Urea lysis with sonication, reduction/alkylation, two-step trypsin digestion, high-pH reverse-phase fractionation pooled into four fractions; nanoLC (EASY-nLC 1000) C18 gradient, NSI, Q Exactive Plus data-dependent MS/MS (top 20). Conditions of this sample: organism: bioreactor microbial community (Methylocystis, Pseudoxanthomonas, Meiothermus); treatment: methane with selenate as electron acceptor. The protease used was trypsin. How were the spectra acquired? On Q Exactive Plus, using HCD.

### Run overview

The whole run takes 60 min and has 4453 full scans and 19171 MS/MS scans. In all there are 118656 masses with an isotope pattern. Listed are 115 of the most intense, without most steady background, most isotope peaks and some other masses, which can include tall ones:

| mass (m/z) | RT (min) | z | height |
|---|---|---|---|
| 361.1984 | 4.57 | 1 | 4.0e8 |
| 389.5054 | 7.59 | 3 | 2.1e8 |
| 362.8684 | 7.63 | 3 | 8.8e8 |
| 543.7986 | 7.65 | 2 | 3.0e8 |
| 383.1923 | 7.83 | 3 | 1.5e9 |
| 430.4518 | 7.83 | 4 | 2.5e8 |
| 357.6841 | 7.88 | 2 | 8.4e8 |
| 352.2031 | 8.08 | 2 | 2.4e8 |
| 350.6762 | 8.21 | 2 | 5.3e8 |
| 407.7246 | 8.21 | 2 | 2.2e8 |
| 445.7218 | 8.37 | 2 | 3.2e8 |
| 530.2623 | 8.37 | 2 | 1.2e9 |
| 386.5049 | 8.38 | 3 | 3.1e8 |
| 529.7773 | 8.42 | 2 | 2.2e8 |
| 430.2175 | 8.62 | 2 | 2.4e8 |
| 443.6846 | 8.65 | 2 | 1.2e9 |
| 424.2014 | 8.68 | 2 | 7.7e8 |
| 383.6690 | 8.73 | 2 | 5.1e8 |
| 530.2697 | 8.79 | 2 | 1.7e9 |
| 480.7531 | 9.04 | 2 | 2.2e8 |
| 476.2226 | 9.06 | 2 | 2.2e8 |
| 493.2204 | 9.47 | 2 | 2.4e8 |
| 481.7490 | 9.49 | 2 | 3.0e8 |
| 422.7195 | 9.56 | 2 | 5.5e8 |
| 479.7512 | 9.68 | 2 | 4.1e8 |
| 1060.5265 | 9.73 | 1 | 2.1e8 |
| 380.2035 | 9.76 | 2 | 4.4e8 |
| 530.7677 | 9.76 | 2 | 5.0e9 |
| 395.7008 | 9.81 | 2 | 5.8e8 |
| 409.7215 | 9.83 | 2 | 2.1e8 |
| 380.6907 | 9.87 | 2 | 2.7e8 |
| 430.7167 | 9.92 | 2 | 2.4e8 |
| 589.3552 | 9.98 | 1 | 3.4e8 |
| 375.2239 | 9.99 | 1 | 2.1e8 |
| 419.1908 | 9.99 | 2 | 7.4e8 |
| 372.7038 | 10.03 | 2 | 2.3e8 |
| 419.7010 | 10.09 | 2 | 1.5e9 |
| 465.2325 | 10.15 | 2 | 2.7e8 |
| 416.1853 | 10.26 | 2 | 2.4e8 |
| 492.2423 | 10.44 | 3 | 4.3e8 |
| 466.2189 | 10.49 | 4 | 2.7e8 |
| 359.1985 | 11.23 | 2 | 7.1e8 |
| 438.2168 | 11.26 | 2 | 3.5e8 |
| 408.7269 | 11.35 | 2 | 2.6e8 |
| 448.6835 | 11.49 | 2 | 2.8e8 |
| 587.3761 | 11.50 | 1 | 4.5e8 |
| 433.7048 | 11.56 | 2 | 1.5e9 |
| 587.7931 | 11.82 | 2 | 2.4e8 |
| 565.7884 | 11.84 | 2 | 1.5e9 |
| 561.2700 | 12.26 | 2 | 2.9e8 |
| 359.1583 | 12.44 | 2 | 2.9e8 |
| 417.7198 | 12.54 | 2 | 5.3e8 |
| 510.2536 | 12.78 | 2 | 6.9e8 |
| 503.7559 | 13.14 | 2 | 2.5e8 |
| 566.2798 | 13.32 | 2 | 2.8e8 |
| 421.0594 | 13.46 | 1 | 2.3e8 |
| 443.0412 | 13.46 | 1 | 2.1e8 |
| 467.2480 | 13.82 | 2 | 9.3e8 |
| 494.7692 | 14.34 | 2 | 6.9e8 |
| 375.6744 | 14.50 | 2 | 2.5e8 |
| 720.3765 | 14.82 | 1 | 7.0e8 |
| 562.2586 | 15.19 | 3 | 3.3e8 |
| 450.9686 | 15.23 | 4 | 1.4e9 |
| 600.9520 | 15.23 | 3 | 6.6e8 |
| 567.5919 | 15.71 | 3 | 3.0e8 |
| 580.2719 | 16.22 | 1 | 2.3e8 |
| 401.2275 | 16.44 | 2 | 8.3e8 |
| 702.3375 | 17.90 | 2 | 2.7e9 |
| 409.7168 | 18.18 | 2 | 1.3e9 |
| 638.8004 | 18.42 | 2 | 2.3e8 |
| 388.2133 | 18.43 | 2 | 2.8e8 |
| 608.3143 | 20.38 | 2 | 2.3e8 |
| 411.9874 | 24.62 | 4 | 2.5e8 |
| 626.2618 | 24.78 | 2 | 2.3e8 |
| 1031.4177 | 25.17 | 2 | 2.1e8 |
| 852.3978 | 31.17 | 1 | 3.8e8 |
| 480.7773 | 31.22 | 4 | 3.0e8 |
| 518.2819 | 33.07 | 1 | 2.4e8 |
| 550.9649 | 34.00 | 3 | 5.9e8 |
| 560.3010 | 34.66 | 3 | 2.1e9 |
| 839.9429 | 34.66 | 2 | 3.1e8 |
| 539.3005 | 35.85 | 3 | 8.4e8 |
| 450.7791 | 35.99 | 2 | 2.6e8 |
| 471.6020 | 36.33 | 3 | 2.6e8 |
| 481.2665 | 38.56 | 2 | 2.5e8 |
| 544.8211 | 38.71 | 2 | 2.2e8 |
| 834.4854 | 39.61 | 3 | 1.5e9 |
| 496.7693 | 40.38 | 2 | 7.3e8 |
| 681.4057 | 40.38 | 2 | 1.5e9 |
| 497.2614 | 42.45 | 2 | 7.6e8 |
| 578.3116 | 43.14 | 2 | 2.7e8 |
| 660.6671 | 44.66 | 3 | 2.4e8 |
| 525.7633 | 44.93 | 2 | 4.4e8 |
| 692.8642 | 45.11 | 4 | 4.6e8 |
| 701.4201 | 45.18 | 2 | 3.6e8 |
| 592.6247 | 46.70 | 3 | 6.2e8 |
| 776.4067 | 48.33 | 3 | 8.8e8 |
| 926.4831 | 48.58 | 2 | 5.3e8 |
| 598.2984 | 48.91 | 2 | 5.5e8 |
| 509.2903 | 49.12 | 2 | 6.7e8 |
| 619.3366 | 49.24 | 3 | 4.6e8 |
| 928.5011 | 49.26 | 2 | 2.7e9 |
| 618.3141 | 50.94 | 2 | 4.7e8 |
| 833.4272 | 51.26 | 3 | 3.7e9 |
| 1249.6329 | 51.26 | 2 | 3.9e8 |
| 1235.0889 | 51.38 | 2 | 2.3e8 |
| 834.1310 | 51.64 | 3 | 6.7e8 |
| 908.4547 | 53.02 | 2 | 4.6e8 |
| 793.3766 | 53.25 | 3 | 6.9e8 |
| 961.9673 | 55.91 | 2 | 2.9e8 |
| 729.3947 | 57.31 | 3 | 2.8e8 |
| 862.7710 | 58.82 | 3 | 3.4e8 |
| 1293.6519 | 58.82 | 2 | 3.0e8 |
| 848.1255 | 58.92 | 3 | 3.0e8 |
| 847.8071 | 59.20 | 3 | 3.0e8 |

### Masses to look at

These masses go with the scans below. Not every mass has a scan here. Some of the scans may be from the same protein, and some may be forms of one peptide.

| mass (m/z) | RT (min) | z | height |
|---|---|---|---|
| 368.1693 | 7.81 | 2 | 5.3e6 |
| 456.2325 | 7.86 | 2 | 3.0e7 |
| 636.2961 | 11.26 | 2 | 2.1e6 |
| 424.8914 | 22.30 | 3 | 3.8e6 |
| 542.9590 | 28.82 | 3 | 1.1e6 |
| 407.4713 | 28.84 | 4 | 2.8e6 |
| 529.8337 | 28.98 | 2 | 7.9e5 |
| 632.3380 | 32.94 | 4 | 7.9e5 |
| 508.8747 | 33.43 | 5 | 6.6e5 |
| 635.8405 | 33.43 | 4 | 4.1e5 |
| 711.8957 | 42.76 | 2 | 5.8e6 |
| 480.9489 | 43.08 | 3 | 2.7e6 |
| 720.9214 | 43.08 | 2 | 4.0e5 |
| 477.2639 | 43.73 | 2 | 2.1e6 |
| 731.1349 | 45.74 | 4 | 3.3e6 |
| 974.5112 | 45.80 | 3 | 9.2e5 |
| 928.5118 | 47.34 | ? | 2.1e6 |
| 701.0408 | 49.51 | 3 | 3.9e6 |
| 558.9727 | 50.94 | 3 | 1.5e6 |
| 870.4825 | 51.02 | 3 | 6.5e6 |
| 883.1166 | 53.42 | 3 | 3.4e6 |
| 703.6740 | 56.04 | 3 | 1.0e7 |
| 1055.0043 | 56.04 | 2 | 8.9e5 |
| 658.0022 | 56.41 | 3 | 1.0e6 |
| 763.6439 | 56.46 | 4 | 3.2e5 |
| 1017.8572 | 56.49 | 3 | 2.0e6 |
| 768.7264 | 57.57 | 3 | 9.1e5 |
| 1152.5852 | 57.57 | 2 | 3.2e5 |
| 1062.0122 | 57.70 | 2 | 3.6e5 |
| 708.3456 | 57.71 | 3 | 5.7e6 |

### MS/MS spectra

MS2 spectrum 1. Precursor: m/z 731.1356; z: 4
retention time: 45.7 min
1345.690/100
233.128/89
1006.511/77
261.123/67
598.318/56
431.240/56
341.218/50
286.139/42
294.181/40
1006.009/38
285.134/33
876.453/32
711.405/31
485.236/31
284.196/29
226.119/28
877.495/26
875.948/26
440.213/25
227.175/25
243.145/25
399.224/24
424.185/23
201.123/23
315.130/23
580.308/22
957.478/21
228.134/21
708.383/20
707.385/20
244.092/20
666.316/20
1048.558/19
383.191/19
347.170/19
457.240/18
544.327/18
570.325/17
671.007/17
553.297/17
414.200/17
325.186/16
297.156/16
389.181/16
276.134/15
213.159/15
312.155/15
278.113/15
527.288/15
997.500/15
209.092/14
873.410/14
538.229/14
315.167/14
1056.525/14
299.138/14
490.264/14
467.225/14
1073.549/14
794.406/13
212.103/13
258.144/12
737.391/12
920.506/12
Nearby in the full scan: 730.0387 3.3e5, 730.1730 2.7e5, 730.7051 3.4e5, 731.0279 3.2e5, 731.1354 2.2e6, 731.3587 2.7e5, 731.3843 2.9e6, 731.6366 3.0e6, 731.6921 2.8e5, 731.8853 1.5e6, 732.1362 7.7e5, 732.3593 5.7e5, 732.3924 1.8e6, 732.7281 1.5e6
Sequences that fit: {"AGADGLLIVTPYYNKPNQEGLYLHFK": "99%"}
From: 4-hydroxy-tetrahydrodipicolinate synthase (dapA, A0A3G8M6E5, Methylocystis rosea)
Assigned peaks:
m/z 244.092: internal GAD
m/z 284.196: internal GLL
m/z 286.139: internal DGL
m/z 294.181: y(2)
m/z 315.130: b(4)
m/z 399.224: internal DGLL
m/z 424.185: internal PYY
m/z 431.240: y(3)
m/z 457.240: a(6)
m/z 467.225: b(6)-H2O
m/z 485.236: b(6)
m/z 538.229: internal PYYN
m/z 544.327: y(4)
m/z 570.325: a(7)
m/z 580.308: b(7)-H2O
m/z 598.318: b(7)
m/z 671.007: y(16)+++
m/z 707.385: y(5)
m/z 711.405: b(8)
m/z 737.391: y(12)++
m/z 794.406: y(13)++
m/z 875.948: y(14)++
m/z 876.453: y(14)++ isotope
m/z 877.495: y(7)
m/z 957.478: y(15)++
m/z 997.500: y(16)-NH3++
m/z 1006.009: y(16)++
m/z 1006.511: y(16)++ isotope
m/z 1056.525: y(17)++
m/z 1345.690: y(11)

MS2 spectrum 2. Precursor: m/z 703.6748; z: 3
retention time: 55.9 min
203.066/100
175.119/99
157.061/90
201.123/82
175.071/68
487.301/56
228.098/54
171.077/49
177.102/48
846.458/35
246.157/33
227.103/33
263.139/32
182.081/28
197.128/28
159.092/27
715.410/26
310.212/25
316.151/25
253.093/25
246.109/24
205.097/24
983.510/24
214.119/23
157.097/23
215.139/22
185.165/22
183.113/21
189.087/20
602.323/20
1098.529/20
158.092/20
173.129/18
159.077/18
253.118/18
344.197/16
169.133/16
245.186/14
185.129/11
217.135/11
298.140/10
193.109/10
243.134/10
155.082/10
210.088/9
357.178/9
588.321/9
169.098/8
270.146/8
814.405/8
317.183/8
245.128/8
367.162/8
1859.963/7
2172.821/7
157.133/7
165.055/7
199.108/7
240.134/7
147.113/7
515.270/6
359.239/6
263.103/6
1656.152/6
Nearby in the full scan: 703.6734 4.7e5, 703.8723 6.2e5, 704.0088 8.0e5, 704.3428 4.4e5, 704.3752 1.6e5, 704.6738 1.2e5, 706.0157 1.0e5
Sequences that fit: {"SDISTGVGFFDHMLDQIAR": "99%"}
From: Imidazoleglycerol-phosphate dehydratase (hisB, A0ABX6EJQ3, Methylocystis rosea)
Assigned peaks:
m/z 158.092: y(1)-NH3
m/z 175.071: a(2)
m/z 175.119: y(1)
m/z 203.066: b(2)
m/z 214.119: internal GVG
m/z 228.098: internal STG-H2O
m/z 246.109: internal STG
m/z 246.157: y(2)
m/z 298.140: b(3)-H2O
m/z 316.151: b(3)
m/z 357.178: internal LDQ
m/z 359.239: y(3)
m/z 487.301: y(4)
m/z 602.323: y(5)
m/z 715.410: y(6)
m/z 846.458: y(7)
m/z 983.510: y(8)
m/z 1098.529: y(9)

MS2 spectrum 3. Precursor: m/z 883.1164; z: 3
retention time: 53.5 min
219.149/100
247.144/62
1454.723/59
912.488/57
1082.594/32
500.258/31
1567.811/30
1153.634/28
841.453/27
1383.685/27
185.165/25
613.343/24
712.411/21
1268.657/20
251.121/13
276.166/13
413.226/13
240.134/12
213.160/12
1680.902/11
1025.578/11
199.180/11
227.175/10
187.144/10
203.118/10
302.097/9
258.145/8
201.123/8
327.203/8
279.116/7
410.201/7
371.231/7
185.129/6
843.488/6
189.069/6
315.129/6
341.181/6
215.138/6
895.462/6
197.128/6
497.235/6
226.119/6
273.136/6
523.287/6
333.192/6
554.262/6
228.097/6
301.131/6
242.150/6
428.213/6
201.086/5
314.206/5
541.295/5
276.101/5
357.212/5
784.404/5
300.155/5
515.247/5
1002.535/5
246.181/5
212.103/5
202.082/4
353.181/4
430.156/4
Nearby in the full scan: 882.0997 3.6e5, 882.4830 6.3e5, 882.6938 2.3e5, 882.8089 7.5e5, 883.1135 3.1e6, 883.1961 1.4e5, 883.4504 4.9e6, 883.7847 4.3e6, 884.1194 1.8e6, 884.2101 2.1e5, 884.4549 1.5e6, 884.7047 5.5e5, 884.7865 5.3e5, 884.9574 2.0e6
Sequences that fit: {"VFMGSSTGSLLIADDAGIAEVLSHTR": "99%"}
From: Dihydroorotase (EHO51_13045, A0A3G8M8Q3, Methylocystis rosea)
Assigned peaks:
m/z 185.129: internal IA
m/z 185.165: internal VL-CO
m/z 189.069: internal MG
m/z 199.180: internal LL-CO
m/z 201.086: internal AE
m/z 201.123: internal SL
m/z 213.160: internal VL
m/z 219.149: a(2)
m/z 227.175: internal LL
m/z 240.134: internal GSL-H2O
m/z 242.150: internal AGI
m/z 247.144: b(2)
m/z 251.121: internal FM-CO
m/z 258.145: internal GSL
m/z 276.101: internal MGS
m/z 276.166: y(2)
m/z 279.116: internal FM
m/z 300.155: internal IAD
m/z 302.097: internal ADD
m/z 314.206: internal SLL
m/z 371.231: internal GSLL
m/z 413.226: y(3)
m/z 500.258: y(4)
m/z 613.343: y(5)
m/z 712.411: y(6)
m/z 784.404: y(15)++
m/z 841.453: y(7)
m/z 895.462: y(8)-NH3
m/z 912.488: y(8)
m/z 1025.578: y(9)
m/z 1082.594: y(10)
m/z 1153.634: y(11)
m/z 1268.657: y(12)
m/z 1383.685: y(13)
m/z 1454.723: y(14)
m/z 1567.811: y(15)
m/z 1680.902: y(16)

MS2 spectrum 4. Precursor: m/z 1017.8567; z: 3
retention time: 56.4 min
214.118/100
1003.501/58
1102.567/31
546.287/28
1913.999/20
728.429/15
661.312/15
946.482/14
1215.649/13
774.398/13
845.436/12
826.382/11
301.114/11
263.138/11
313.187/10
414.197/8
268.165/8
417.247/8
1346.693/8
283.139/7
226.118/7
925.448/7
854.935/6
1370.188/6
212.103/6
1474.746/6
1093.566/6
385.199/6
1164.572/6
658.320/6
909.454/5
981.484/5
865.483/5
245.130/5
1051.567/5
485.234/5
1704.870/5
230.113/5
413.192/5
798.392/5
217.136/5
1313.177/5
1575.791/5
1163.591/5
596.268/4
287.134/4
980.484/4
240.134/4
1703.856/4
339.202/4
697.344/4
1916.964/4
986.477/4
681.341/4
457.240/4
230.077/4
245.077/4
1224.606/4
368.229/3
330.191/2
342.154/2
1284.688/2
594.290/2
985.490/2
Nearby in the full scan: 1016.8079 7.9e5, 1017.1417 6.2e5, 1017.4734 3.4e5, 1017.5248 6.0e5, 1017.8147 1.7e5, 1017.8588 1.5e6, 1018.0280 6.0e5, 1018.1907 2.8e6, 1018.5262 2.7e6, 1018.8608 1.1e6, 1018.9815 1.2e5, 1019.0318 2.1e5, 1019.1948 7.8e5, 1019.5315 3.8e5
Sequences that fit: {"VNVN[+0.9840]GGAIAMGHPLGATGAMLLGTALDELER as its M+2 isotope": "85%", "VNVNGGAIAMGHPLGATGAMLLGTALDELER as its M+3 isotope": "5%"}
From: Acetyl-CoA acetyltransferase (LMG27198_34820, A0A9W6LT89, Methylocystis echinoides)
Assigned peaks for the first candidate:
m/z 212.103: internal GAT-H2O
m/z 214.118: b(2)
m/z 217.136: internal ML-CO
m/z 230.077: internal N[+0.9840]GG
m/z 230.113: internal GAT
m/z 245.077: internal DE
m/z 245.130: internal ML
m/z 268.165: internal PLG
m/z 287.134: y(2)-NH3
m/z 301.114: internal N[+0.9840]GGA
m/z 313.187: b(3)
m/z 339.202: internal PLGA
m/z 417.247: y(3)
m/z 457.240: a(5)
m/z 485.234: b(5)
m/z 546.287: y(4)
m/z 596.268: b(7)-NH3
m/z 658.320: b(14)-NH3++
m/z 661.312: y(5)
m/z 774.398: y(6)
m/z 845.436: y(7)
m/z 946.482: y(8)
m/z 986.477: y(9)-NH3
m/z 1003.501: y(9)

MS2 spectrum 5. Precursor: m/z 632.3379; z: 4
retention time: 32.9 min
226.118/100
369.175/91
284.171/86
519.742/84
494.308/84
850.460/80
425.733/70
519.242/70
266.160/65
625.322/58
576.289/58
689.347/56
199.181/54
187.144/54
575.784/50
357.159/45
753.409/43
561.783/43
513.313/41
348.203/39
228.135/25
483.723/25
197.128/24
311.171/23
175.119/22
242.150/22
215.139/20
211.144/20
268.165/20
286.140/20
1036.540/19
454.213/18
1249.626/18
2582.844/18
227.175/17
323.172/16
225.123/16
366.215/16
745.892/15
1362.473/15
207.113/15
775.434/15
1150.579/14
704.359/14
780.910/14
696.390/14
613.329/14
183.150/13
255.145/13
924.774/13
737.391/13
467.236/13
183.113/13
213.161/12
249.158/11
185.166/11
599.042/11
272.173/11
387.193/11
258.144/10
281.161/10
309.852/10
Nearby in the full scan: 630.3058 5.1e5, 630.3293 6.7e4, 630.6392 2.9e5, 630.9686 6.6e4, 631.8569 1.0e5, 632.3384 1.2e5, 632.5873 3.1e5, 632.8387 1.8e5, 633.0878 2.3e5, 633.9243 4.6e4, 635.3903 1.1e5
Sequences that fit: {"LTAYHEGGHALVQLSVPGAMPIHK": "99%"}
From: a variant or close relative of ATP-dependent zinc metalloprotease FtsH (ftsH_1, A0A9W6GU76, Methylocystis echinoides)
Assigned peaks:
m/z 183.150: internal PI-CO
m/z 185.166: internal LV-CO
m/z 187.144: a(2)
m/z 197.128: b(2)-H2O
m/z 211.144: internal PI
m/z 213.161: internal LV
m/z 215.139: b(2)
m/z 226.118: internal PGA
m/z 228.135: internal VQ
m/z 242.150: internal QL
m/z 266.160: y(2)-H2O
m/z 268.165: b(3)-H2O
m/z 284.171: y(2)
m/z 348.203: internal PIH
m/z 357.159: internal PGAM
m/z 425.733: y(8)++
m/z 454.213: internal PGAMP
m/z 483.723: b(9)++
m/z 494.308: y(4)
m/z 519.242: b(10)++
m/z 519.742: b(10)++ isotope
m/z 575.784: b(11)++
m/z 576.289: b(11)++ isotope
m/z 625.322: b(12)++
m/z 689.347: b(13)++
m/z 696.390: y(6)
m/z 745.892: b(14)++
m/z 753.409: y(7)
m/z 850.460: y(8)
m/z 1150.579: b(11)
m/z 1249.626: b(12)

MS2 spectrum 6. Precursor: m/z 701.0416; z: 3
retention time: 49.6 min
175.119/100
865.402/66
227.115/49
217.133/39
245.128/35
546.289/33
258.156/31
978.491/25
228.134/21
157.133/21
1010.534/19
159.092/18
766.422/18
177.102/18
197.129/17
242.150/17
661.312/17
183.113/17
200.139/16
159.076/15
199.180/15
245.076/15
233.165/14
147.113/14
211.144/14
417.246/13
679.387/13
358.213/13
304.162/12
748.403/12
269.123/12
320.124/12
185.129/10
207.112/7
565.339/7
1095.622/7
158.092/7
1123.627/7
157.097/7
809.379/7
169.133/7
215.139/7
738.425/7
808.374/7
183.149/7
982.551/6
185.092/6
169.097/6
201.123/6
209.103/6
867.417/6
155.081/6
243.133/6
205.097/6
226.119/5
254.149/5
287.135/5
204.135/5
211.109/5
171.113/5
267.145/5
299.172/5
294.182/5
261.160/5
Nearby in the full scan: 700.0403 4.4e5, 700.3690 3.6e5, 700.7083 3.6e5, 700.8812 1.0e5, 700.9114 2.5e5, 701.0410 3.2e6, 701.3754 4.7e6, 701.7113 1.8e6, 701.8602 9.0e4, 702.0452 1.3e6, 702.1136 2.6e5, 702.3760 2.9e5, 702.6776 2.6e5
Sequences that fit: {"SR[+14.0157]PPLNSPFLLGFDEIER": "85%", "anything else": "15%"}
From: Heat-shock protein Hsp20 (hspH, A0A9W6GRD8, Methylocystis echinoides)
Assigned peaks:
m/z 157.097: internal SP-CO
m/z 158.092: y(1)-NH3
m/z 171.113: internal LG
m/z 175.119: y(1)
m/z 177.102: internal GF-CO
m/z 183.149: internal PL-CO
m/z 185.092: internal SP
m/z 200.139: internal LN-CO
m/z 205.097: internal GF
m/z 211.144: internal PL
m/z 215.139: internal EI-CO
m/z 217.133: internal PF-CO
m/z 228.134: internal LN
m/z 233.165: internal FL-CO
m/z 243.133: internal EI
m/z 245.076: internal DE
m/z 245.128: internal PF
m/z 258.156: b(2)
m/z 261.160: internal FL
m/z 287.135: y(2)-NH3
m/z 304.162: y(2)
m/z 320.124: internal GFD
m/z 358.213: internal PFL
m/z 417.246: y(3)
m/z 546.289: y(4)
m/z 565.339: b(5)
m/z 661.312: y(5)
m/z 679.387: b(6)
m/z 738.425: a(7)
m/z 748.403: b(7)-H2O
m/z 766.422: b(7)
m/z 808.374: y(6)
m/z 809.379: y(6) isotope
m/z 865.402: y(7)
m/z 978.491: y(8)
m/z 982.551: a(9)
m/z 1010.534: b(9)
m/z 1123.627: b(10)

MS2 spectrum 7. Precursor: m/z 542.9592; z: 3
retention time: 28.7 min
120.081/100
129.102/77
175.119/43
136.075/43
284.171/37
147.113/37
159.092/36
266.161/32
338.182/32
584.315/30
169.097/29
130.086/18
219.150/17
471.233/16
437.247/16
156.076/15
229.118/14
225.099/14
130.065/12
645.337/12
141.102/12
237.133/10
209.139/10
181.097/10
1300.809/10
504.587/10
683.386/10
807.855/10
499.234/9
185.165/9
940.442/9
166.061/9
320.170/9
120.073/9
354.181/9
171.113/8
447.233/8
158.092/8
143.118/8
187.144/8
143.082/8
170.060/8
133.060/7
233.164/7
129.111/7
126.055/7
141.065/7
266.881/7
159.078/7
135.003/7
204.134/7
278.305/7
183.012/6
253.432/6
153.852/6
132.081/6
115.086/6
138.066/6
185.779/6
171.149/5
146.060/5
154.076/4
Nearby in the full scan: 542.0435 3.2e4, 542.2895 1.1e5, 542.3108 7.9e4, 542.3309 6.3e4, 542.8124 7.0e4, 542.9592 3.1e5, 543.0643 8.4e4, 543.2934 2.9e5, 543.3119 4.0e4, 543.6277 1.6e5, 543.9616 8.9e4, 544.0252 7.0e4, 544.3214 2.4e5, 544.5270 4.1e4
Sequences that fit: {"ISHVFVIDAPTYHK": "99%"}
From: Phosphate acetyl/butaryl transferase domain-containing protein (LMG27198_11510, A0A9W6GSE2, Methylocystis echinoides)
Assigned peaks:
m/z 120.081: immonium F
m/z 129.102: y(1)-H2O
m/z 130.086: y(1)-NH3
m/z 136.075: immonium Y
m/z 147.113: y(1)
m/z 266.161: y(2)-H2O
m/z 284.171: y(2)
m/z 320.170: b(3)-H2O
m/z 338.182: b(3)
m/z 437.247: b(4)
m/z 447.233: y(3)
m/z 471.233: internal SHVF
m/z 584.315: b(5)
m/z 645.337: y(5)
m/z 683.386: b(6)

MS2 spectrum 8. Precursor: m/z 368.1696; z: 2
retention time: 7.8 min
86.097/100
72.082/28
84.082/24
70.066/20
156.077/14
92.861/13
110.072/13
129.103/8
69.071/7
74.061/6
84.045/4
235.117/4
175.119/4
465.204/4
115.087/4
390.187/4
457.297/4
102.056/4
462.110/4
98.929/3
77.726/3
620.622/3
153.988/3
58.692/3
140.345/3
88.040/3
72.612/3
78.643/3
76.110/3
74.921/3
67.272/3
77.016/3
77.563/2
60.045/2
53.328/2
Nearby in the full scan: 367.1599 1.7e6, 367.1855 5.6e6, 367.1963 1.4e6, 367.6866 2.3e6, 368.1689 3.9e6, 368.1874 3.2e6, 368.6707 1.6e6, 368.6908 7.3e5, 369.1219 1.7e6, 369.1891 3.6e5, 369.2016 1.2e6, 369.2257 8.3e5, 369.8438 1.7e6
Sequences that fit: unknown

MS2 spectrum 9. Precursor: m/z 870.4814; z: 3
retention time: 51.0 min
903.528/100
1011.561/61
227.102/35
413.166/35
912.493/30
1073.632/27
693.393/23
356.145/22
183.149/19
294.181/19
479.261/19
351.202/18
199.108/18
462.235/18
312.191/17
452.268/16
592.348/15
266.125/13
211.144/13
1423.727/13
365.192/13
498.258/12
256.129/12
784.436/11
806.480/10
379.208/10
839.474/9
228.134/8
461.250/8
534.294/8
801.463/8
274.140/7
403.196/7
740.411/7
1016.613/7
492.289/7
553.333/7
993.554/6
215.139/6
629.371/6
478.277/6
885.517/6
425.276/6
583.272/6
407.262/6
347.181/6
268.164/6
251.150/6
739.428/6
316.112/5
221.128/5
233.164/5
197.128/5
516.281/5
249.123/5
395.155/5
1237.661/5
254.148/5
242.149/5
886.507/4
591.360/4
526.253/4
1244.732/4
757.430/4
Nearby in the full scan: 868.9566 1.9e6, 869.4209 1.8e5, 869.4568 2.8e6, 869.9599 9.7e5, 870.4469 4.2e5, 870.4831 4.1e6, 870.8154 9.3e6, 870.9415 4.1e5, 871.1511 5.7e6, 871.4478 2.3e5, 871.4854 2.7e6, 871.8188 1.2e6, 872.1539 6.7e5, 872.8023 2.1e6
Sequences that fit: {"TATFIIHQVPEEGIGLPLTLQGFK": "99%"}
From: Invasion associated locus B family protein (LMG27198_34450, A0A9W6GWM9, Methylocystis echinoides)
Assigned peaks:
m/z 183.149: internal LP-CO
m/z 197.128: internal VP
m/z 199.108: internal PE-CO
m/z 211.144: internal LP
m/z 215.139: internal LT
m/z 221.128: internal TF-CO
m/z 227.102: internal PE
m/z 228.134: internal QV
m/z 242.149: internal LQ
m/z 249.123: internal TF
m/z 251.150: internal IH
m/z 256.129: b(3)-H2O
m/z 266.125: internal HQ
m/z 268.164: internal GLP
m/z 274.140: b(3)
m/z 294.181: y(2)
m/z 312.191: internal PLT
m/z 316.112: internal EEG
m/z 351.202: y(3)
m/z 356.145: internal PEE
m/z 365.192: internal HQV
m/z 379.208: internal IHQ
m/z 403.196: b(4)-H2O
m/z 413.166: internal PEEG
m/z 425.276: internal LPLT
m/z 452.268: y(8)++
m/z 461.250: y(4)-H2O
m/z 462.235: y(4)-NH3
m/z 478.277: internal IHQV
m/z 479.261: y(4)
m/z 492.289: internal IIHQ
m/z 516.281: b(5)-H2O
m/z 526.253: internal PEEGI
m/z 534.294: b(5)
m/z 553.333: internal PLTLQ
m/z 583.272: internal PEEGIG
m/z 592.348: y(5)
m/z 629.371: b(6)-H2O
m/z 693.393: y(6)
m/z 784.436: b(7)
m/z 806.480: y(7)
m/z 885.517: y(8)-H2O
m/z 886.507: y(8)-NH3
m/z 903.528: y(8)
m/z 912.493: b(8)
m/z 993.554: b(9)-H2O
m/z 1011.561: b(9)
m/z 1016.613: y(9)
m/z 1073.632: y(10)
m/z 1237.661: b(11)
m/z 1423.727: b(13)

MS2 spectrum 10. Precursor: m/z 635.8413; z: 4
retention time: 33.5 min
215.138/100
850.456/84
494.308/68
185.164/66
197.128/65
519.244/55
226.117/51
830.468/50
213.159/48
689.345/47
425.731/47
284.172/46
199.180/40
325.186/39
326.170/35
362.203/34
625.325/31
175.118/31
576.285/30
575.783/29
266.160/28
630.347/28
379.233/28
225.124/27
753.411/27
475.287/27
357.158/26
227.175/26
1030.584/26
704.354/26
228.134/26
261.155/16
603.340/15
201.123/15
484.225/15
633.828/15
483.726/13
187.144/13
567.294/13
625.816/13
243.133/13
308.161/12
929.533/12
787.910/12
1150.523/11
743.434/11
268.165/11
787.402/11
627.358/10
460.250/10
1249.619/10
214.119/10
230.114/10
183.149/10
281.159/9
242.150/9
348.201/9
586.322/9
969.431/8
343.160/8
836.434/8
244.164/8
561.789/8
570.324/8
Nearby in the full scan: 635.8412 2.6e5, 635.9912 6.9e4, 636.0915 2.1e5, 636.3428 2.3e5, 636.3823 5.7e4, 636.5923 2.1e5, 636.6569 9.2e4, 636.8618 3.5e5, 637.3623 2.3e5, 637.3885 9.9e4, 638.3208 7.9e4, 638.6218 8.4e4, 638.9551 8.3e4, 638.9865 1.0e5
Sequences that fit: {"LTAYHEGGHALVQLTVPGAMPIHK": "90%"}
From: ATP-dependent zinc metalloprotease FtsH (ftsH_1, A0A9W6GU76, Methylocystis echinoides)
Assigned peaks:
m/z 185.164: internal LV-CO
m/z 187.144: a(2)
m/z 197.128: b(2)-H2O
m/z 201.123: internal TV
m/z 213.159: internal LV
m/z 215.138: b(2)
m/z 226.117: internal PGA
m/z 228.134: internal VQ
m/z 242.150: internal QL
m/z 266.160: y(2)-H2O
m/z 268.165: b(3)-H2O
m/z 284.172: y(2)
m/z 325.186: internal VPGA
m/z 348.201: internal PIH
m/z 357.158: internal PGAM
m/z 425.731: y(8)++
m/z 483.726: b(9)++
m/z 484.225: b(9)++ isotope
m/z 494.308: y(4)
m/z 519.244: b(10)++
m/z 567.294: internal PGAMPI
m/z 575.783: b(11)++
m/z 576.285: b(11)++ isotope
m/z 625.325: b(12)++
m/z 689.345: b(13)++
m/z 743.434: y(14)-H2O++
m/z 753.411: y(7)
m/z 787.402: b(15)-H2O++
m/z 787.910: b(15)-NH3++
m/z 850.456: y(8)
m/z 1249.619: b(12)

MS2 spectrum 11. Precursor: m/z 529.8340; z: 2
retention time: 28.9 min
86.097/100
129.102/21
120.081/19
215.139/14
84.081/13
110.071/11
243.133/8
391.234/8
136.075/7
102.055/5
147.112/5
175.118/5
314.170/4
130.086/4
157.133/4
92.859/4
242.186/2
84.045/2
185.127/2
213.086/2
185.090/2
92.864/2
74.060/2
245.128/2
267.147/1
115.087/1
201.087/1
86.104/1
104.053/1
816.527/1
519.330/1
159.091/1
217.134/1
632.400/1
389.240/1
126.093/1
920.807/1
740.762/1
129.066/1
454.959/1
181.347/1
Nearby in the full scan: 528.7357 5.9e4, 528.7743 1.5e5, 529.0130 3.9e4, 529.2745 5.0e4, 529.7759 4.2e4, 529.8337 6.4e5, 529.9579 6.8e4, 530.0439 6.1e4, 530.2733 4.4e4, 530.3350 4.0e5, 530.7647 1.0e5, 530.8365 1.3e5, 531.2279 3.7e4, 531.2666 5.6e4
Sequences that fit: no reliable match

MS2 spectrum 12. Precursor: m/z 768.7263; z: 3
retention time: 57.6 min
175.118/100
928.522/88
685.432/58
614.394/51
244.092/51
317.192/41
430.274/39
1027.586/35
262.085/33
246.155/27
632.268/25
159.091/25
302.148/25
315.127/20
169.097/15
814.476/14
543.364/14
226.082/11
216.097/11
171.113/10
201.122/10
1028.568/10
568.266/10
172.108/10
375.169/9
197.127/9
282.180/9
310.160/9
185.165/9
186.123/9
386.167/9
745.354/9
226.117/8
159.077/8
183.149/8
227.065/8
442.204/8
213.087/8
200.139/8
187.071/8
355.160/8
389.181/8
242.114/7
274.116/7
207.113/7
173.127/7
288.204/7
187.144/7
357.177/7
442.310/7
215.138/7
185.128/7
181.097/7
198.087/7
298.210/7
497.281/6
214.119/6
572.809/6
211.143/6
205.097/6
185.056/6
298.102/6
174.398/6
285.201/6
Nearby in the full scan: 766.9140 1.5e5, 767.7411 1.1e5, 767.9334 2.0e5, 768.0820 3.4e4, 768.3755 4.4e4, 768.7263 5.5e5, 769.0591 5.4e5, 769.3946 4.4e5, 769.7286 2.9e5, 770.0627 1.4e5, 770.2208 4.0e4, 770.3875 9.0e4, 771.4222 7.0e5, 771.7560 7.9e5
Sequences that fit: {"GTPGFSGADLM[+15.9949]NLVNEAALLAAR": "95%"}
From: ATP-dependent zinc metalloprotease FtsH (ftsH_1, A0A9W6GU76, Methylocystis echinoides)
Assigned peaks:
m/z 159.077: b(2)
m/z 175.118: y(1)
m/z 185.128: internal AL
m/z 186.123: internal VN-CO
m/z 187.071: internal AD
m/z 198.087: internal SGA-H2O
m/z 205.097: internal GF
m/z 214.119: internal VN
m/z 216.097: internal SGA
m/z 226.082: internal NE-H2O
m/z 244.092: internal NE
m/z 246.155: y(2)
m/z 262.085: internal M[+15.9949]N
m/z 298.210: internal ALL
m/z 302.148: internal PGF
m/z 315.127: internal NEA
m/z 317.192: y(3)
m/z 357.177: internal GADL
m/z 375.169: internal LM[+15.9949]N
m/z 386.167: internal NEAA
m/z 389.181: internal PGFS
m/z 430.274: y(4)
m/z 442.204: b(5)-H2O
m/z 543.364: y(5)
m/z 614.394: y(6)
m/z 685.432: y(7)
m/z 814.476: y(8)
m/z 928.522: y(9)
m/z 1027.586: y(10)

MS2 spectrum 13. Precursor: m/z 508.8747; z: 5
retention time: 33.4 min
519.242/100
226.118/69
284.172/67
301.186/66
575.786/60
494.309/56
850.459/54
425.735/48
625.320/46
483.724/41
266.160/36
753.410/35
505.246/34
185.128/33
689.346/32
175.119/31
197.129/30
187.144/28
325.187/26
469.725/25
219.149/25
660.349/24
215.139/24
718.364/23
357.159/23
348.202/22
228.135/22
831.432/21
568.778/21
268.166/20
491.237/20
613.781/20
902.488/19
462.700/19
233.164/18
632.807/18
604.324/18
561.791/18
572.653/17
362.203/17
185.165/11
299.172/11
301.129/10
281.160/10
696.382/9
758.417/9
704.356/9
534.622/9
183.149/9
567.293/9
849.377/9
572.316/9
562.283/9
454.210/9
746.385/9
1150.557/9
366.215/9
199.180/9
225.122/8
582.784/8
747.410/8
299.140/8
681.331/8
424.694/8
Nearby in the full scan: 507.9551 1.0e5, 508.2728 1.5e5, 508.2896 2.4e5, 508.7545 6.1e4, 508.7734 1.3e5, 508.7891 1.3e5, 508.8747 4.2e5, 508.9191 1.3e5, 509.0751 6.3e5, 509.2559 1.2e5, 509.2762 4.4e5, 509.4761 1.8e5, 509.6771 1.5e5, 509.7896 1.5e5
The same neutral mass as scan 10, at another charge and at about the same time. Shared peaks include that scan's b(11)++, b(12)++, b(13)++, y(2), y(4), y(7), y(8) and y(8)++.
Sequences that fit: {"LTAYHEGGHALVQLTVPGAMPIHK": "90%"}
From: ATP-dependent zinc metalloprotease FtsH (ftsH_1, A0A9W6GU76, Methylocystis echinoides)
Assigned peaks:
m/z 185.128: internal AL
m/z 187.144: a(2)
m/z 197.129: b(2)-H2O
m/z 215.139: b(2)
m/z 226.118: internal PGA
m/z 228.135: internal VQ
m/z 266.160: y(2)-H2O
m/z 268.166: b(3)-H2O
m/z 284.172: y(2)
m/z 301.129: internal YH
m/z 325.187: internal VPGA
m/z 348.202: internal PIH
m/z 357.159: internal PGAM
m/z 425.735: y(8)++
m/z 454.210: internal PGAMP
m/z 483.724: b(9)++
m/z 494.309: y(4)
m/z 519.242: b(10)++
m/z 567.293: internal PGAMPI
m/z 575.786: b(11)++
m/z 625.320: b(12)++
m/z 689.346: b(13)++
m/z 696.382: y(6)
m/z 753.410: y(7)
m/z 850.459: y(8)
m/z 1150.557: b(11)

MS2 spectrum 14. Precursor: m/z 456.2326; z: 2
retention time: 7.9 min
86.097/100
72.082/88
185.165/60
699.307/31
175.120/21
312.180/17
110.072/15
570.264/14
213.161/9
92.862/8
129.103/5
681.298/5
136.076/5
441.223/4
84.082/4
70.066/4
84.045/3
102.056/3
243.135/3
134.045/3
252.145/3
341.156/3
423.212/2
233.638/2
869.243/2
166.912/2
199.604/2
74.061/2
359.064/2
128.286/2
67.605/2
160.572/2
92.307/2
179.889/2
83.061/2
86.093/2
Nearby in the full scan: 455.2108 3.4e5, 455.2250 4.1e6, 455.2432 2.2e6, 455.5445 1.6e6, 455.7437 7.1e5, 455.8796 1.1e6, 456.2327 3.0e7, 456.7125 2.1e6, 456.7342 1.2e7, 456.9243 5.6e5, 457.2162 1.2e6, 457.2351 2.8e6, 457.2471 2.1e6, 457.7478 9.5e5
Sequences that fit: {"VIEEEHR": "85%", "anything else": "15%"}
From: Inosine-5-monophosphate dehydrogenase (LMG27198_26110, A0A9W6GVF7, Methylocystis echinoides)
Assigned peaks:
m/z 72.082: immonium V
m/z 84.045: immonium E-H2O
m/z 86.097: immonium L/I
m/z 102.056: immonium E
m/z 110.072: immonium H
m/z 175.120: y(1)
m/z 185.165: a(2)
m/z 213.161: b(2)
m/z 243.135: internal IE
m/z 312.180: y(2)
m/z 341.156: y(5)-H2O++
m/z 423.212: y(3)-H2O
m/z 441.223: y(3)
m/z 570.264: y(4)
m/z 681.298: y(5)-H2O
m/z 699.307: y(5)

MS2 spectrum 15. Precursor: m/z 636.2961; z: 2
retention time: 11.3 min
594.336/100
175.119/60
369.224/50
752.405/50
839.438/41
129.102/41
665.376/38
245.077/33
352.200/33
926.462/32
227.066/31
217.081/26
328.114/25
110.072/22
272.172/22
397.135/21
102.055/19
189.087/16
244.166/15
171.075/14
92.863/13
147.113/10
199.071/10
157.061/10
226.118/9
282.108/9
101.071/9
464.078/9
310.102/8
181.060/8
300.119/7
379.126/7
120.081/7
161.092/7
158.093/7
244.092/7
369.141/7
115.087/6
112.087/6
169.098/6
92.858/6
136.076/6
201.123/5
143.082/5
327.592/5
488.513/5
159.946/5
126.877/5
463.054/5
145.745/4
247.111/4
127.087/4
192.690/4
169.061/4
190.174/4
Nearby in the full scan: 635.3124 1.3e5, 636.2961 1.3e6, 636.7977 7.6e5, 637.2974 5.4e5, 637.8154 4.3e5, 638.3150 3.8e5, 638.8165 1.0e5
Sequences that fit: {"EDTSSSAPQPPR": "99%"}
From: ATP-dependent zinc metalloprotease FtsH (ftsH_1, A0A9W6GU76, Methylocystis echinoides)
Assigned peaks:
m/z 101.071: immonium Q
m/z 102.055: a(1)
m/z 112.087: immonium R-NH3
m/z 158.093: y(1)-NH3
m/z 161.092: internal TS-CO
m/z 169.098: internal AP
m/z 171.075: internal TS-H2O
m/z 175.119: y(1)
m/z 189.087: internal TS
m/z 217.081: a(2)
m/z 226.118: internal PQ
m/z 227.066: b(2)-H2O
m/z 245.077: b(2)
m/z 272.172: y(2)
m/z 328.114: b(3)-H2O
m/z 352.200: y(3)-NH3
m/z 369.224: y(3)
m/z 594.336: y(5)
m/z 665.376: y(6)
m/z 752.405: y(7)
m/z 839.438: y(8)
m/z 926.462: y(9)

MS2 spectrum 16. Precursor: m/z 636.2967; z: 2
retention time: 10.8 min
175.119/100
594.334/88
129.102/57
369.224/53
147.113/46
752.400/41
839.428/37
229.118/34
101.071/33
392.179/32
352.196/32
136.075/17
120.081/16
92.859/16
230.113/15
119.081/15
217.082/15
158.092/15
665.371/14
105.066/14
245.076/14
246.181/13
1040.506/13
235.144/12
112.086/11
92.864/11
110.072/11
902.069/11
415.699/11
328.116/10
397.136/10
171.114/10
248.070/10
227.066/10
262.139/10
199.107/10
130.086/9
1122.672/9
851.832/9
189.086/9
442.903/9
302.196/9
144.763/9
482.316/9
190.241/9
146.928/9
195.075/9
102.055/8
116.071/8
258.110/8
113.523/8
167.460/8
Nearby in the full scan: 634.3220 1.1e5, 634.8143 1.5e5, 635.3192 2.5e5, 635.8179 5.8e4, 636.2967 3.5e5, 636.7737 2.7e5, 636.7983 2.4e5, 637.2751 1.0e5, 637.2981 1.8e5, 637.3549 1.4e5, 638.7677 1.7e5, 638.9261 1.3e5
The same precursor as scan 15. Shared peaks include scan 15's b(2), y(1), y(3), y(5), y(6), y(7) and y(8).
Sequences that fit: {"EDTSSSAPQPPR": "99%"}
From: ATP-dependent zinc metalloprotease FtsH (ftsH_1, A0A9W6GU76, Methylocystis echinoides)
Assigned peaks:
m/z 101.071: immonium Q
m/z 102.055: a(1)
m/z 112.086: immonium R-NH3
m/z 158.092: y(1)-NH3
m/z 175.119: y(1)
m/z 189.086: internal TS
m/z 217.082: a(2)
m/z 227.066: b(2)-H2O
m/z 245.076: b(2)
m/z 328.116: b(3)-H2O
m/z 352.196: y(3)-NH3
m/z 369.224: y(3)
m/z 594.334: y(5)
m/z 665.371: y(6)
m/z 752.400: y(7)
m/z 839.428: y(8)

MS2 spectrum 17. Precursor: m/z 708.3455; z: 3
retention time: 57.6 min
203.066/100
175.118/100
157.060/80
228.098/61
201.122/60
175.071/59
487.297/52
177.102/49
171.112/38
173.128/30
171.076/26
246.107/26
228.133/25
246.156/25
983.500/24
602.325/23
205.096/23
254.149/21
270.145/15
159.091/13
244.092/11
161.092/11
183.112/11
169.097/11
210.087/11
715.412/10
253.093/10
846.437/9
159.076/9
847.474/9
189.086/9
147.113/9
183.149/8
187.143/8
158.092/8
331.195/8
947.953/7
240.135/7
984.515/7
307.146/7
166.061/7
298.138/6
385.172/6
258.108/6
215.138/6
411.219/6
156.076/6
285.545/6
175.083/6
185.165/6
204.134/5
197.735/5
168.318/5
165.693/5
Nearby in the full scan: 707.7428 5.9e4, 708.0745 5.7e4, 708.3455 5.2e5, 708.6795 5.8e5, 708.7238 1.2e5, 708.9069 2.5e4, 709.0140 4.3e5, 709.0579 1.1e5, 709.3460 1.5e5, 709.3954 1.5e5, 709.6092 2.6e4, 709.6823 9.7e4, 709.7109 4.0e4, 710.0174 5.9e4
Sequences that fit: {"SDISTGIGFFDHMLDQIAR": "90%"}
From: Imidazoleglycerol-phosphate dehydratase (hisB, A0A9W6GSS8, Methylocystis echinoides)
Assigned peaks:
m/z 158.092: y(1)-NH3
m/z 175.071: a(2)
m/z 175.118: y(1)
m/z 203.066: b(2)
m/z 228.098: internal STG-H2O
m/z 228.133: internal GIG
m/z 246.107: internal STG
m/z 246.156: y(2)
m/z 298.138: b(3)-H2O
m/z 385.172: b(4)-H2O
m/z 487.297: y(4)
m/z 602.325: y(5)
m/z 715.412: y(6)
m/z 846.437: y(7)
m/z 983.500: y(8)

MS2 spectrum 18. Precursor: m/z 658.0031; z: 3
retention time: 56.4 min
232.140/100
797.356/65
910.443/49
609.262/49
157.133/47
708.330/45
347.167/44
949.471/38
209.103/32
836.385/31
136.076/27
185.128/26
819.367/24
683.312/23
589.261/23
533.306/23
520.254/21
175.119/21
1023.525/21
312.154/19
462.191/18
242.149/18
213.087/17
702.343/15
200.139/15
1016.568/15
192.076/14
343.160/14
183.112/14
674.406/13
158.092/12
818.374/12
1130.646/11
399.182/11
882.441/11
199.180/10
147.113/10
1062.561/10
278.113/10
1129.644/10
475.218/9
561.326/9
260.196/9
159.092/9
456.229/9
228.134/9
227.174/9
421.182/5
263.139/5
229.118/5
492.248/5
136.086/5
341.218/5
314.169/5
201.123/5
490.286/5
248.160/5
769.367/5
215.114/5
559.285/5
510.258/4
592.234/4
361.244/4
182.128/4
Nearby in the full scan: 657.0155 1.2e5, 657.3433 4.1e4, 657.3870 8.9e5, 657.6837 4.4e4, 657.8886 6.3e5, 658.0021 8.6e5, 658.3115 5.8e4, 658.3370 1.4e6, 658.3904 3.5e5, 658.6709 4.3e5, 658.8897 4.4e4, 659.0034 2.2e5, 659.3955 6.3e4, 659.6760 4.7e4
Sequences that fit: {"AHPDVYNILLQVFDDGR": "99%"}
From: ATPase (LMG27198_48630, A0A9W6LUT4, Methylocystis echinoides)
Assigned peaks:
m/z 136.076: immonium Y
m/z 158.092: y(1)-NH3
m/z 175.119: y(1)
m/z 199.180: internal IL-CO
m/z 200.139: internal NI-CO
m/z 209.103: b(2)
m/z 213.087: internal PD
m/z 215.114: y(2)-NH3
m/z 227.174: internal IL
m/z 228.134: internal NI
m/z 232.140: y(2)
m/z 242.149: internal LQ
m/z 263.139: internal VY
m/z 278.113: internal YN
m/z 312.154: internal PDV
m/z 341.218: internal NIL
m/z 347.167: y(3)
m/z 399.182: b(7)++
m/z 421.182: b(4)
m/z 462.191: y(4)
m/z 475.218: internal PDVY
m/z 520.254: b(5)
m/z 589.261: internal PDVYN
m/z 592.234: y(5)-NH3
m/z 609.262: y(5)
m/z 683.312: b(6)
m/z 702.343: internal PDVYNI
m/z 708.330: y(6)
m/z 797.356: b(7)
m/z 818.374: y(7)-H2O
m/z 819.367: y(7)-NH3
m/z 836.385: y(7)
m/z 882.441: a(8)
m/z 910.443: b(8)
m/z 949.471: y(8)
m/z 1023.525: b(9)
m/z 1062.561: y(9)

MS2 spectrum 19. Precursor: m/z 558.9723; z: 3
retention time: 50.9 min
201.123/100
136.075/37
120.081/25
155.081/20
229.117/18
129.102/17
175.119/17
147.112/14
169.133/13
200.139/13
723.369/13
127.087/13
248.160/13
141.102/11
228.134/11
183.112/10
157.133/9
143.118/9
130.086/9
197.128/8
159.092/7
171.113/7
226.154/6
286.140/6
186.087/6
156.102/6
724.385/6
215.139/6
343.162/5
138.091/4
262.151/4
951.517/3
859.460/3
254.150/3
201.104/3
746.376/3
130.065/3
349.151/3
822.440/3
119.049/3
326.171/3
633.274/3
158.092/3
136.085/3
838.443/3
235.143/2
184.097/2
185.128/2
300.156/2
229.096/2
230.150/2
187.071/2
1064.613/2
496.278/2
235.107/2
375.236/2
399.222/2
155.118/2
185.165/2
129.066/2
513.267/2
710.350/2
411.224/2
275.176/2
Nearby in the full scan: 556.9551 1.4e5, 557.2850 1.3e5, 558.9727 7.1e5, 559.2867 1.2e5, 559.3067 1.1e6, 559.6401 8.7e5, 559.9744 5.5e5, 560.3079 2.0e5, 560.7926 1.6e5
Sequences that fit: unidentified

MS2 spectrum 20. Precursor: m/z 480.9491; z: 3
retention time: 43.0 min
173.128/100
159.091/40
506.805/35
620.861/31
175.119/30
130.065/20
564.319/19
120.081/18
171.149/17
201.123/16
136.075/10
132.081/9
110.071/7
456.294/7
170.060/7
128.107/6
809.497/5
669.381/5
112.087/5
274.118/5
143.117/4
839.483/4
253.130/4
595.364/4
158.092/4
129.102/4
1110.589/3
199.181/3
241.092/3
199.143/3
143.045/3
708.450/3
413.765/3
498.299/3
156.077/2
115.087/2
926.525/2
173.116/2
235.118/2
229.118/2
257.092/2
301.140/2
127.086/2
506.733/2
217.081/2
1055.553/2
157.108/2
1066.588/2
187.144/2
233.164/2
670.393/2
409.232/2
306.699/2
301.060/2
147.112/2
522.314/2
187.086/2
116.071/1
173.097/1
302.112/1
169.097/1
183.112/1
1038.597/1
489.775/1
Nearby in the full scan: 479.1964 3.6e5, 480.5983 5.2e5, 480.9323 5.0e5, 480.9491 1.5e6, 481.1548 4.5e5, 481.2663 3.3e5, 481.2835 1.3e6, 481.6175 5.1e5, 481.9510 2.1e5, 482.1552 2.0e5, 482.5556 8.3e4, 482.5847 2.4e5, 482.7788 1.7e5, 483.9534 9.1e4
Sequences that fit: {"SLIDWTIRPAIR": "95%"}
From: Cation efflux system protein (LMG27198_29570, A0A9W6LSR3, Methylocystis echinoides)
Assigned peaks:
m/z 112.087: immonium R-NH3
m/z 157.108: y(1)-H2O
m/z 158.092: y(1)-NH3
m/z 159.091: immonium W
m/z 169.097: internal PA
m/z 173.128: a(2)
m/z 175.119: y(1)
m/z 183.112: b(2)-H2O
m/z 201.123: b(2)
m/z 229.118: internal ID
m/z 274.118: internal DW-CO
m/z 302.112: internal DW
m/z 306.699: y(5)++
m/z 413.765: y(7)++
m/z 456.294: y(4)
m/z 506.805: y(8)++
m/z 564.319: y(9)++
m/z 595.364: y(5)-NH3
m/z 620.861: y(10)++
m/z 708.450: y(6)-NH3
m/z 809.497: y(7)-NH3

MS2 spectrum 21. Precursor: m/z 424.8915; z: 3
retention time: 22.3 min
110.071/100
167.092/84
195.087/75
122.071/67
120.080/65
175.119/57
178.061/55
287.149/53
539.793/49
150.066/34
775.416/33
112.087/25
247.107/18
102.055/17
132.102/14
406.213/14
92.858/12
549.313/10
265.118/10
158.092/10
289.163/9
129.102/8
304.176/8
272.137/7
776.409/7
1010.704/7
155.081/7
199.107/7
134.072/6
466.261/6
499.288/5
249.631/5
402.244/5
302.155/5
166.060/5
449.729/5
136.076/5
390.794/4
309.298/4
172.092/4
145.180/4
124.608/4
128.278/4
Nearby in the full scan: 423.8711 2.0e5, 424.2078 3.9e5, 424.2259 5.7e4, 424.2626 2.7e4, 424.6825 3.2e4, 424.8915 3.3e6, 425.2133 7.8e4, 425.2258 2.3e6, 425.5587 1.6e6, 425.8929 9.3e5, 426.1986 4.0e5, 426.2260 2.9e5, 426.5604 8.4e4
Sequences that fit: {"GHFRPEFLNR": "75%", "GHFRPEFINR": "25%"}
From: ATPase (LMG27198_48630, A0A9W6LUT4, Methylocystis echinoides)
Assigned peaks for the first candidate:
m/z 102.055: immonium E
m/z 110.071: immonium H
m/z 112.087: immonium R-NH3
m/z 120.080: immonium F
m/z 158.092: y(1)-NH3
m/z 167.092: a(2)
m/z 175.119: y(1)
m/z 195.087: b(2)
m/z 249.631: b(4)++
m/z 272.137: y(2)-NH3
m/z 289.163: y(2)
m/z 304.176: internal FR
m/z 402.244: y(3)
m/z 466.261: y(7)++
m/z 539.793: y(8)++
m/z 549.313: y(4)
m/z 775.416: y(6)

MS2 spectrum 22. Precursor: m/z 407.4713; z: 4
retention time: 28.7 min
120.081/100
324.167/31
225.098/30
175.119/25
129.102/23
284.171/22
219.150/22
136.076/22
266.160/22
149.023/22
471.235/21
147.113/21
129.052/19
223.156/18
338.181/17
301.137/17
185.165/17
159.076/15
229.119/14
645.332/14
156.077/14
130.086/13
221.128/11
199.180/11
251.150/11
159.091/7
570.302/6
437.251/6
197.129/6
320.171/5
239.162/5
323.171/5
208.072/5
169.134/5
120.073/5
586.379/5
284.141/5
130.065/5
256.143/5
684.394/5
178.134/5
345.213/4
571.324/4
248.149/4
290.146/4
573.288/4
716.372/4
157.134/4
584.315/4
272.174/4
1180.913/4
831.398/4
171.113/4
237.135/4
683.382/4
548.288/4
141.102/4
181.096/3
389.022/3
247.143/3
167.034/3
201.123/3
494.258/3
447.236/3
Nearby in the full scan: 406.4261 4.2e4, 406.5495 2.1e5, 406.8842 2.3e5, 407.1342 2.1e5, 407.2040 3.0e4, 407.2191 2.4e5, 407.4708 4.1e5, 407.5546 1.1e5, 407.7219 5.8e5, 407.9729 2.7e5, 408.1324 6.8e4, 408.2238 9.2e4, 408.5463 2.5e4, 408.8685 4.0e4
Same neutral mass as scan 7, in a different charge state and at about the same time. Shared peaks include scan 7's b(3), b(4), b(5), b(6), y(1), y(2), y(3) and y(5).
Sequences that fit: {"ISHVFVIDAPTYHK": "99%"}
From: Phosphate acetyl/butaryl transferase domain-containing protein (LMG27198_11510, A0A9W6GSE2, Methylocystis echinoides)
Assigned peaks:
m/z 120.081: immonium F
m/z 129.102: y(1)-H2O
m/z 130.086: y(1)-NH3
m/z 136.076: immonium Y
m/z 147.113: y(1)
m/z 201.123: b(2)
m/z 266.160: y(2)-H2O
m/z 284.171: y(2)
m/z 320.171: b(3)-H2O
m/z 323.171: y(5)++
m/z 324.167: internal SHV
m/z 338.181: b(3)
m/z 437.251: b(4)
m/z 447.236: y(3)
m/z 471.235: internal SHVF
m/z 494.258: b(13)+++
m/z 548.288: y(4)
m/z 584.315: b(5)
m/z 645.332: y(5)
m/z 683.382: b(6)
m/z 716.372: y(6)
m/z 831.398: y(7)

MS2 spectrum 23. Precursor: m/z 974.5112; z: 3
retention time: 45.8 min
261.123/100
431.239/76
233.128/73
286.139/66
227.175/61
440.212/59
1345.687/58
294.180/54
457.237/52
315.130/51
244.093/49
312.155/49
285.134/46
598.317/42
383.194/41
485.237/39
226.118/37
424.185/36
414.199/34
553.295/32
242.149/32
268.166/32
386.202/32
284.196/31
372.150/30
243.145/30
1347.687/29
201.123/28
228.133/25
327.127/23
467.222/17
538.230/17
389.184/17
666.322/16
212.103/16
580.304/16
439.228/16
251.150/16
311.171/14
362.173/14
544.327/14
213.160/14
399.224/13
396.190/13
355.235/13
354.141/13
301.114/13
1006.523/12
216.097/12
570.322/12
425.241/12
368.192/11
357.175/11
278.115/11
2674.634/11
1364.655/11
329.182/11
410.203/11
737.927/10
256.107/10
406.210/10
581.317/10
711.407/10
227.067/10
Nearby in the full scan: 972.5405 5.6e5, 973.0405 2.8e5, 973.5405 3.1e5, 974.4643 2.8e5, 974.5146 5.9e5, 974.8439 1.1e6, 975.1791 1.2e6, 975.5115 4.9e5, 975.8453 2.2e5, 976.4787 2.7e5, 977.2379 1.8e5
The same neutral mass as scan 1, in a different charge state and at about the same time. Recurring here: that scan's b(4), b(6), b(7), b(8), y(2), y(3), y(4) and y(11).
Sequences that fit: {"AGADGLLIVTPYYNKPNQEGLYLHFK": "90%"}
From: 4-hydroxy-tetrahydrodipicolinate synthase (dapA, A0A3G8M6E5, Methylocystis rosea)
Assigned peaks:
m/z 244.093: internal GAD
m/z 284.196: internal GLL
m/z 286.139: internal DGL
m/z 294.180: y(2)
m/z 301.114: internal GADG
m/z 315.130: b(4)
m/z 354.141: b(5)-H2O
m/z 357.175: internal ADGL
m/z 362.173: internal TPY
m/z 372.150: b(5)
m/z 399.224: internal DGLL
m/z 406.210: internal YNK
m/z 424.185: internal PYY
m/z 431.239: y(3)
m/z 457.237: a(6)
m/z 467.222: b(6)-H2O
m/z 485.237: b(6)
m/z 538.230: internal PYYN
m/z 544.327: y(4)
m/z 570.322: a(7)
m/z 580.304: b(7)-H2O
m/z 598.317: b(7)
m/z 666.322: internal PYYNK
m/z 711.407: b(8)
m/z 1006.523: y(8)
m/z 1345.687: y(11)

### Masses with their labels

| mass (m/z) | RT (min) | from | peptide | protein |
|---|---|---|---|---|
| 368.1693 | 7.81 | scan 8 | unknown | - |
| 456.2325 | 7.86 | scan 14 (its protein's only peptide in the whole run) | VIEEEHR | Inosine-5-monophosphate dehydrogenase (A0A9W6GVF7) (rests on one peptide) |
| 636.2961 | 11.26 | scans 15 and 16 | EDTSSSAPQPPR | ATP-dependent zinc metalloprotease FtsH (A0A9W6GU76) |
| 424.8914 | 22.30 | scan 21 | GHFRPEFLNR (I or L uncertain) | ATPase (A0A9W6LUT4) |
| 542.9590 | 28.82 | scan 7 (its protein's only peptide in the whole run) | ISHVFVIDAPTYHK | Phosphate acetyl/butaryl transferase domain-containing protein (A0A9W6GSE2) (rests on one peptide) |
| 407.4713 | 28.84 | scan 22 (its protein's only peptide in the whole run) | ISHVFVIDAPTYHK | Phosphate acetyl/butaryl transferase domain-containing protein (A0A9W6GSE2) (rests on one peptide) |
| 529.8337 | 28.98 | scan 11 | unknown | - |
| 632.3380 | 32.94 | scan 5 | LTAYHEGGHALVQLSVPGAMPIHK | a variant or close relative of ATP-dependent zinc metalloprotease FtsH (A0A9W6GU76) |
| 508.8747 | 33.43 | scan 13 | LTAYHEGGHALVQLTVPGAMPIHK | ATP-dependent zinc metalloprotease FtsH (A0A9W6GU76) |
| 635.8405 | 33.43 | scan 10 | LTAYHEGGHALVQLTVPGAMPIHK | ATP-dependent zinc metalloprotease FtsH (A0A9W6GU76) |
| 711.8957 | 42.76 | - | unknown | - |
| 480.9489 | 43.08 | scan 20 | SLIDWTIRPAIR | Cation efflux system protein (A0A9W6LSR3) |
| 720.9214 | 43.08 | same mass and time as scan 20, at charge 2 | SLIDWTIRPAIR | Cation efflux system protein (A0A9W6LSR3) |
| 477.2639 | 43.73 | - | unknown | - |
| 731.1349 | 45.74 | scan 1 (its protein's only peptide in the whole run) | AGADGLLIVTPYYNKPNQEGLYLHFK | dapA (rests on one peptide) |
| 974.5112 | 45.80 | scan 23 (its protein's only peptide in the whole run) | AGADGLLIVTPYYNKPNQEGLYLHFK | dapA (rests on one peptide) |
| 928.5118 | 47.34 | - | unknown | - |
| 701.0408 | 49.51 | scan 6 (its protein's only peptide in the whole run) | SR[+14.0157]PPLNSPFLLGFDEIER | hspH (rests on one peptide) |
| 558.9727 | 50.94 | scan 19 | unknown | - |
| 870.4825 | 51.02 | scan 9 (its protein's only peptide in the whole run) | TATFIIHQVPEEGIGLPLTLQGFK | Invasion associated locus B family protein (A0A9W6GWM9) (rests on one peptide) |
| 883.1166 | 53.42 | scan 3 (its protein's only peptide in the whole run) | VFMGSSTGSLLIADDAGIAEVLSHTR | Dihydroorotase (A0A3G8M8Q3) (rests on one peptide) |
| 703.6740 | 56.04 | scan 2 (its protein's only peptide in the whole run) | SDISTGVGFFDHMLDQIAR | hisB (rests on one peptide) |
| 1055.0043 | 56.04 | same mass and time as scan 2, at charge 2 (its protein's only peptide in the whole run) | SDISTGVGFFDHMLDQIAR | hisB (rests on one peptide) |
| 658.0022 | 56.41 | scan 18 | AHPDVYNILLQVFDDGR | ATPase (A0A9W6LUT4) |
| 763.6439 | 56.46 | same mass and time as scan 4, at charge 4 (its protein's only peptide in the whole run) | VNVN[+0.9840]GGAIAMGHPLGATGAMLLGTALDELER as its M+2 isotope | Acetyl-CoA acetyltransferase (A0A9W6LT89) (rests on one peptide) |
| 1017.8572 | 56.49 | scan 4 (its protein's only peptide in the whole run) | VNVN[+0.9840]GGAIAMGHPLGATGAMLLGTALDELER as its M+2 isotope | Acetyl-CoA acetyltransferase (A0A9W6LT89) (rests on one peptide) |
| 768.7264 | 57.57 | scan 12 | GTPGFSGADLM[+15.9949]NLVNEAALLAAR | ATP-dependent zinc metalloprotease FtsH (A0A9W6GU76) |
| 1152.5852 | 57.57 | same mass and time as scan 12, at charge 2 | GTPGFSGADLM[+15.9949]NLVNEAALLAAR | ATP-dependent zinc metalloprotease FtsH (A0A9W6GU76) |
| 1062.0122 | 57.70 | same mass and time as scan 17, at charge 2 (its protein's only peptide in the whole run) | SDISTGIGFFDHMLDQIAR | hisB (rests on one peptide) |
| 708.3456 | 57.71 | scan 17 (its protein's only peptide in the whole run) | SDISTGIGFFDHMLDQIAR | hisB (rests on one peptide) |

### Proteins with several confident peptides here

- Scans 5, 10, 12, 13, 15 and 16: 4 peptides of ATP-dependent zinc metalloprotease FtsH (ftsH_1, A0A9W6GU76, Methylocystis echinoides) or of its close relatives.
- Scans 18 and 21: 2 peptides of ATPase (LMG27198_48630, A0A9W6LUT4, Methylocystis echinoides). These scans cover residues 732-748 and 802-811 of its 971 residues.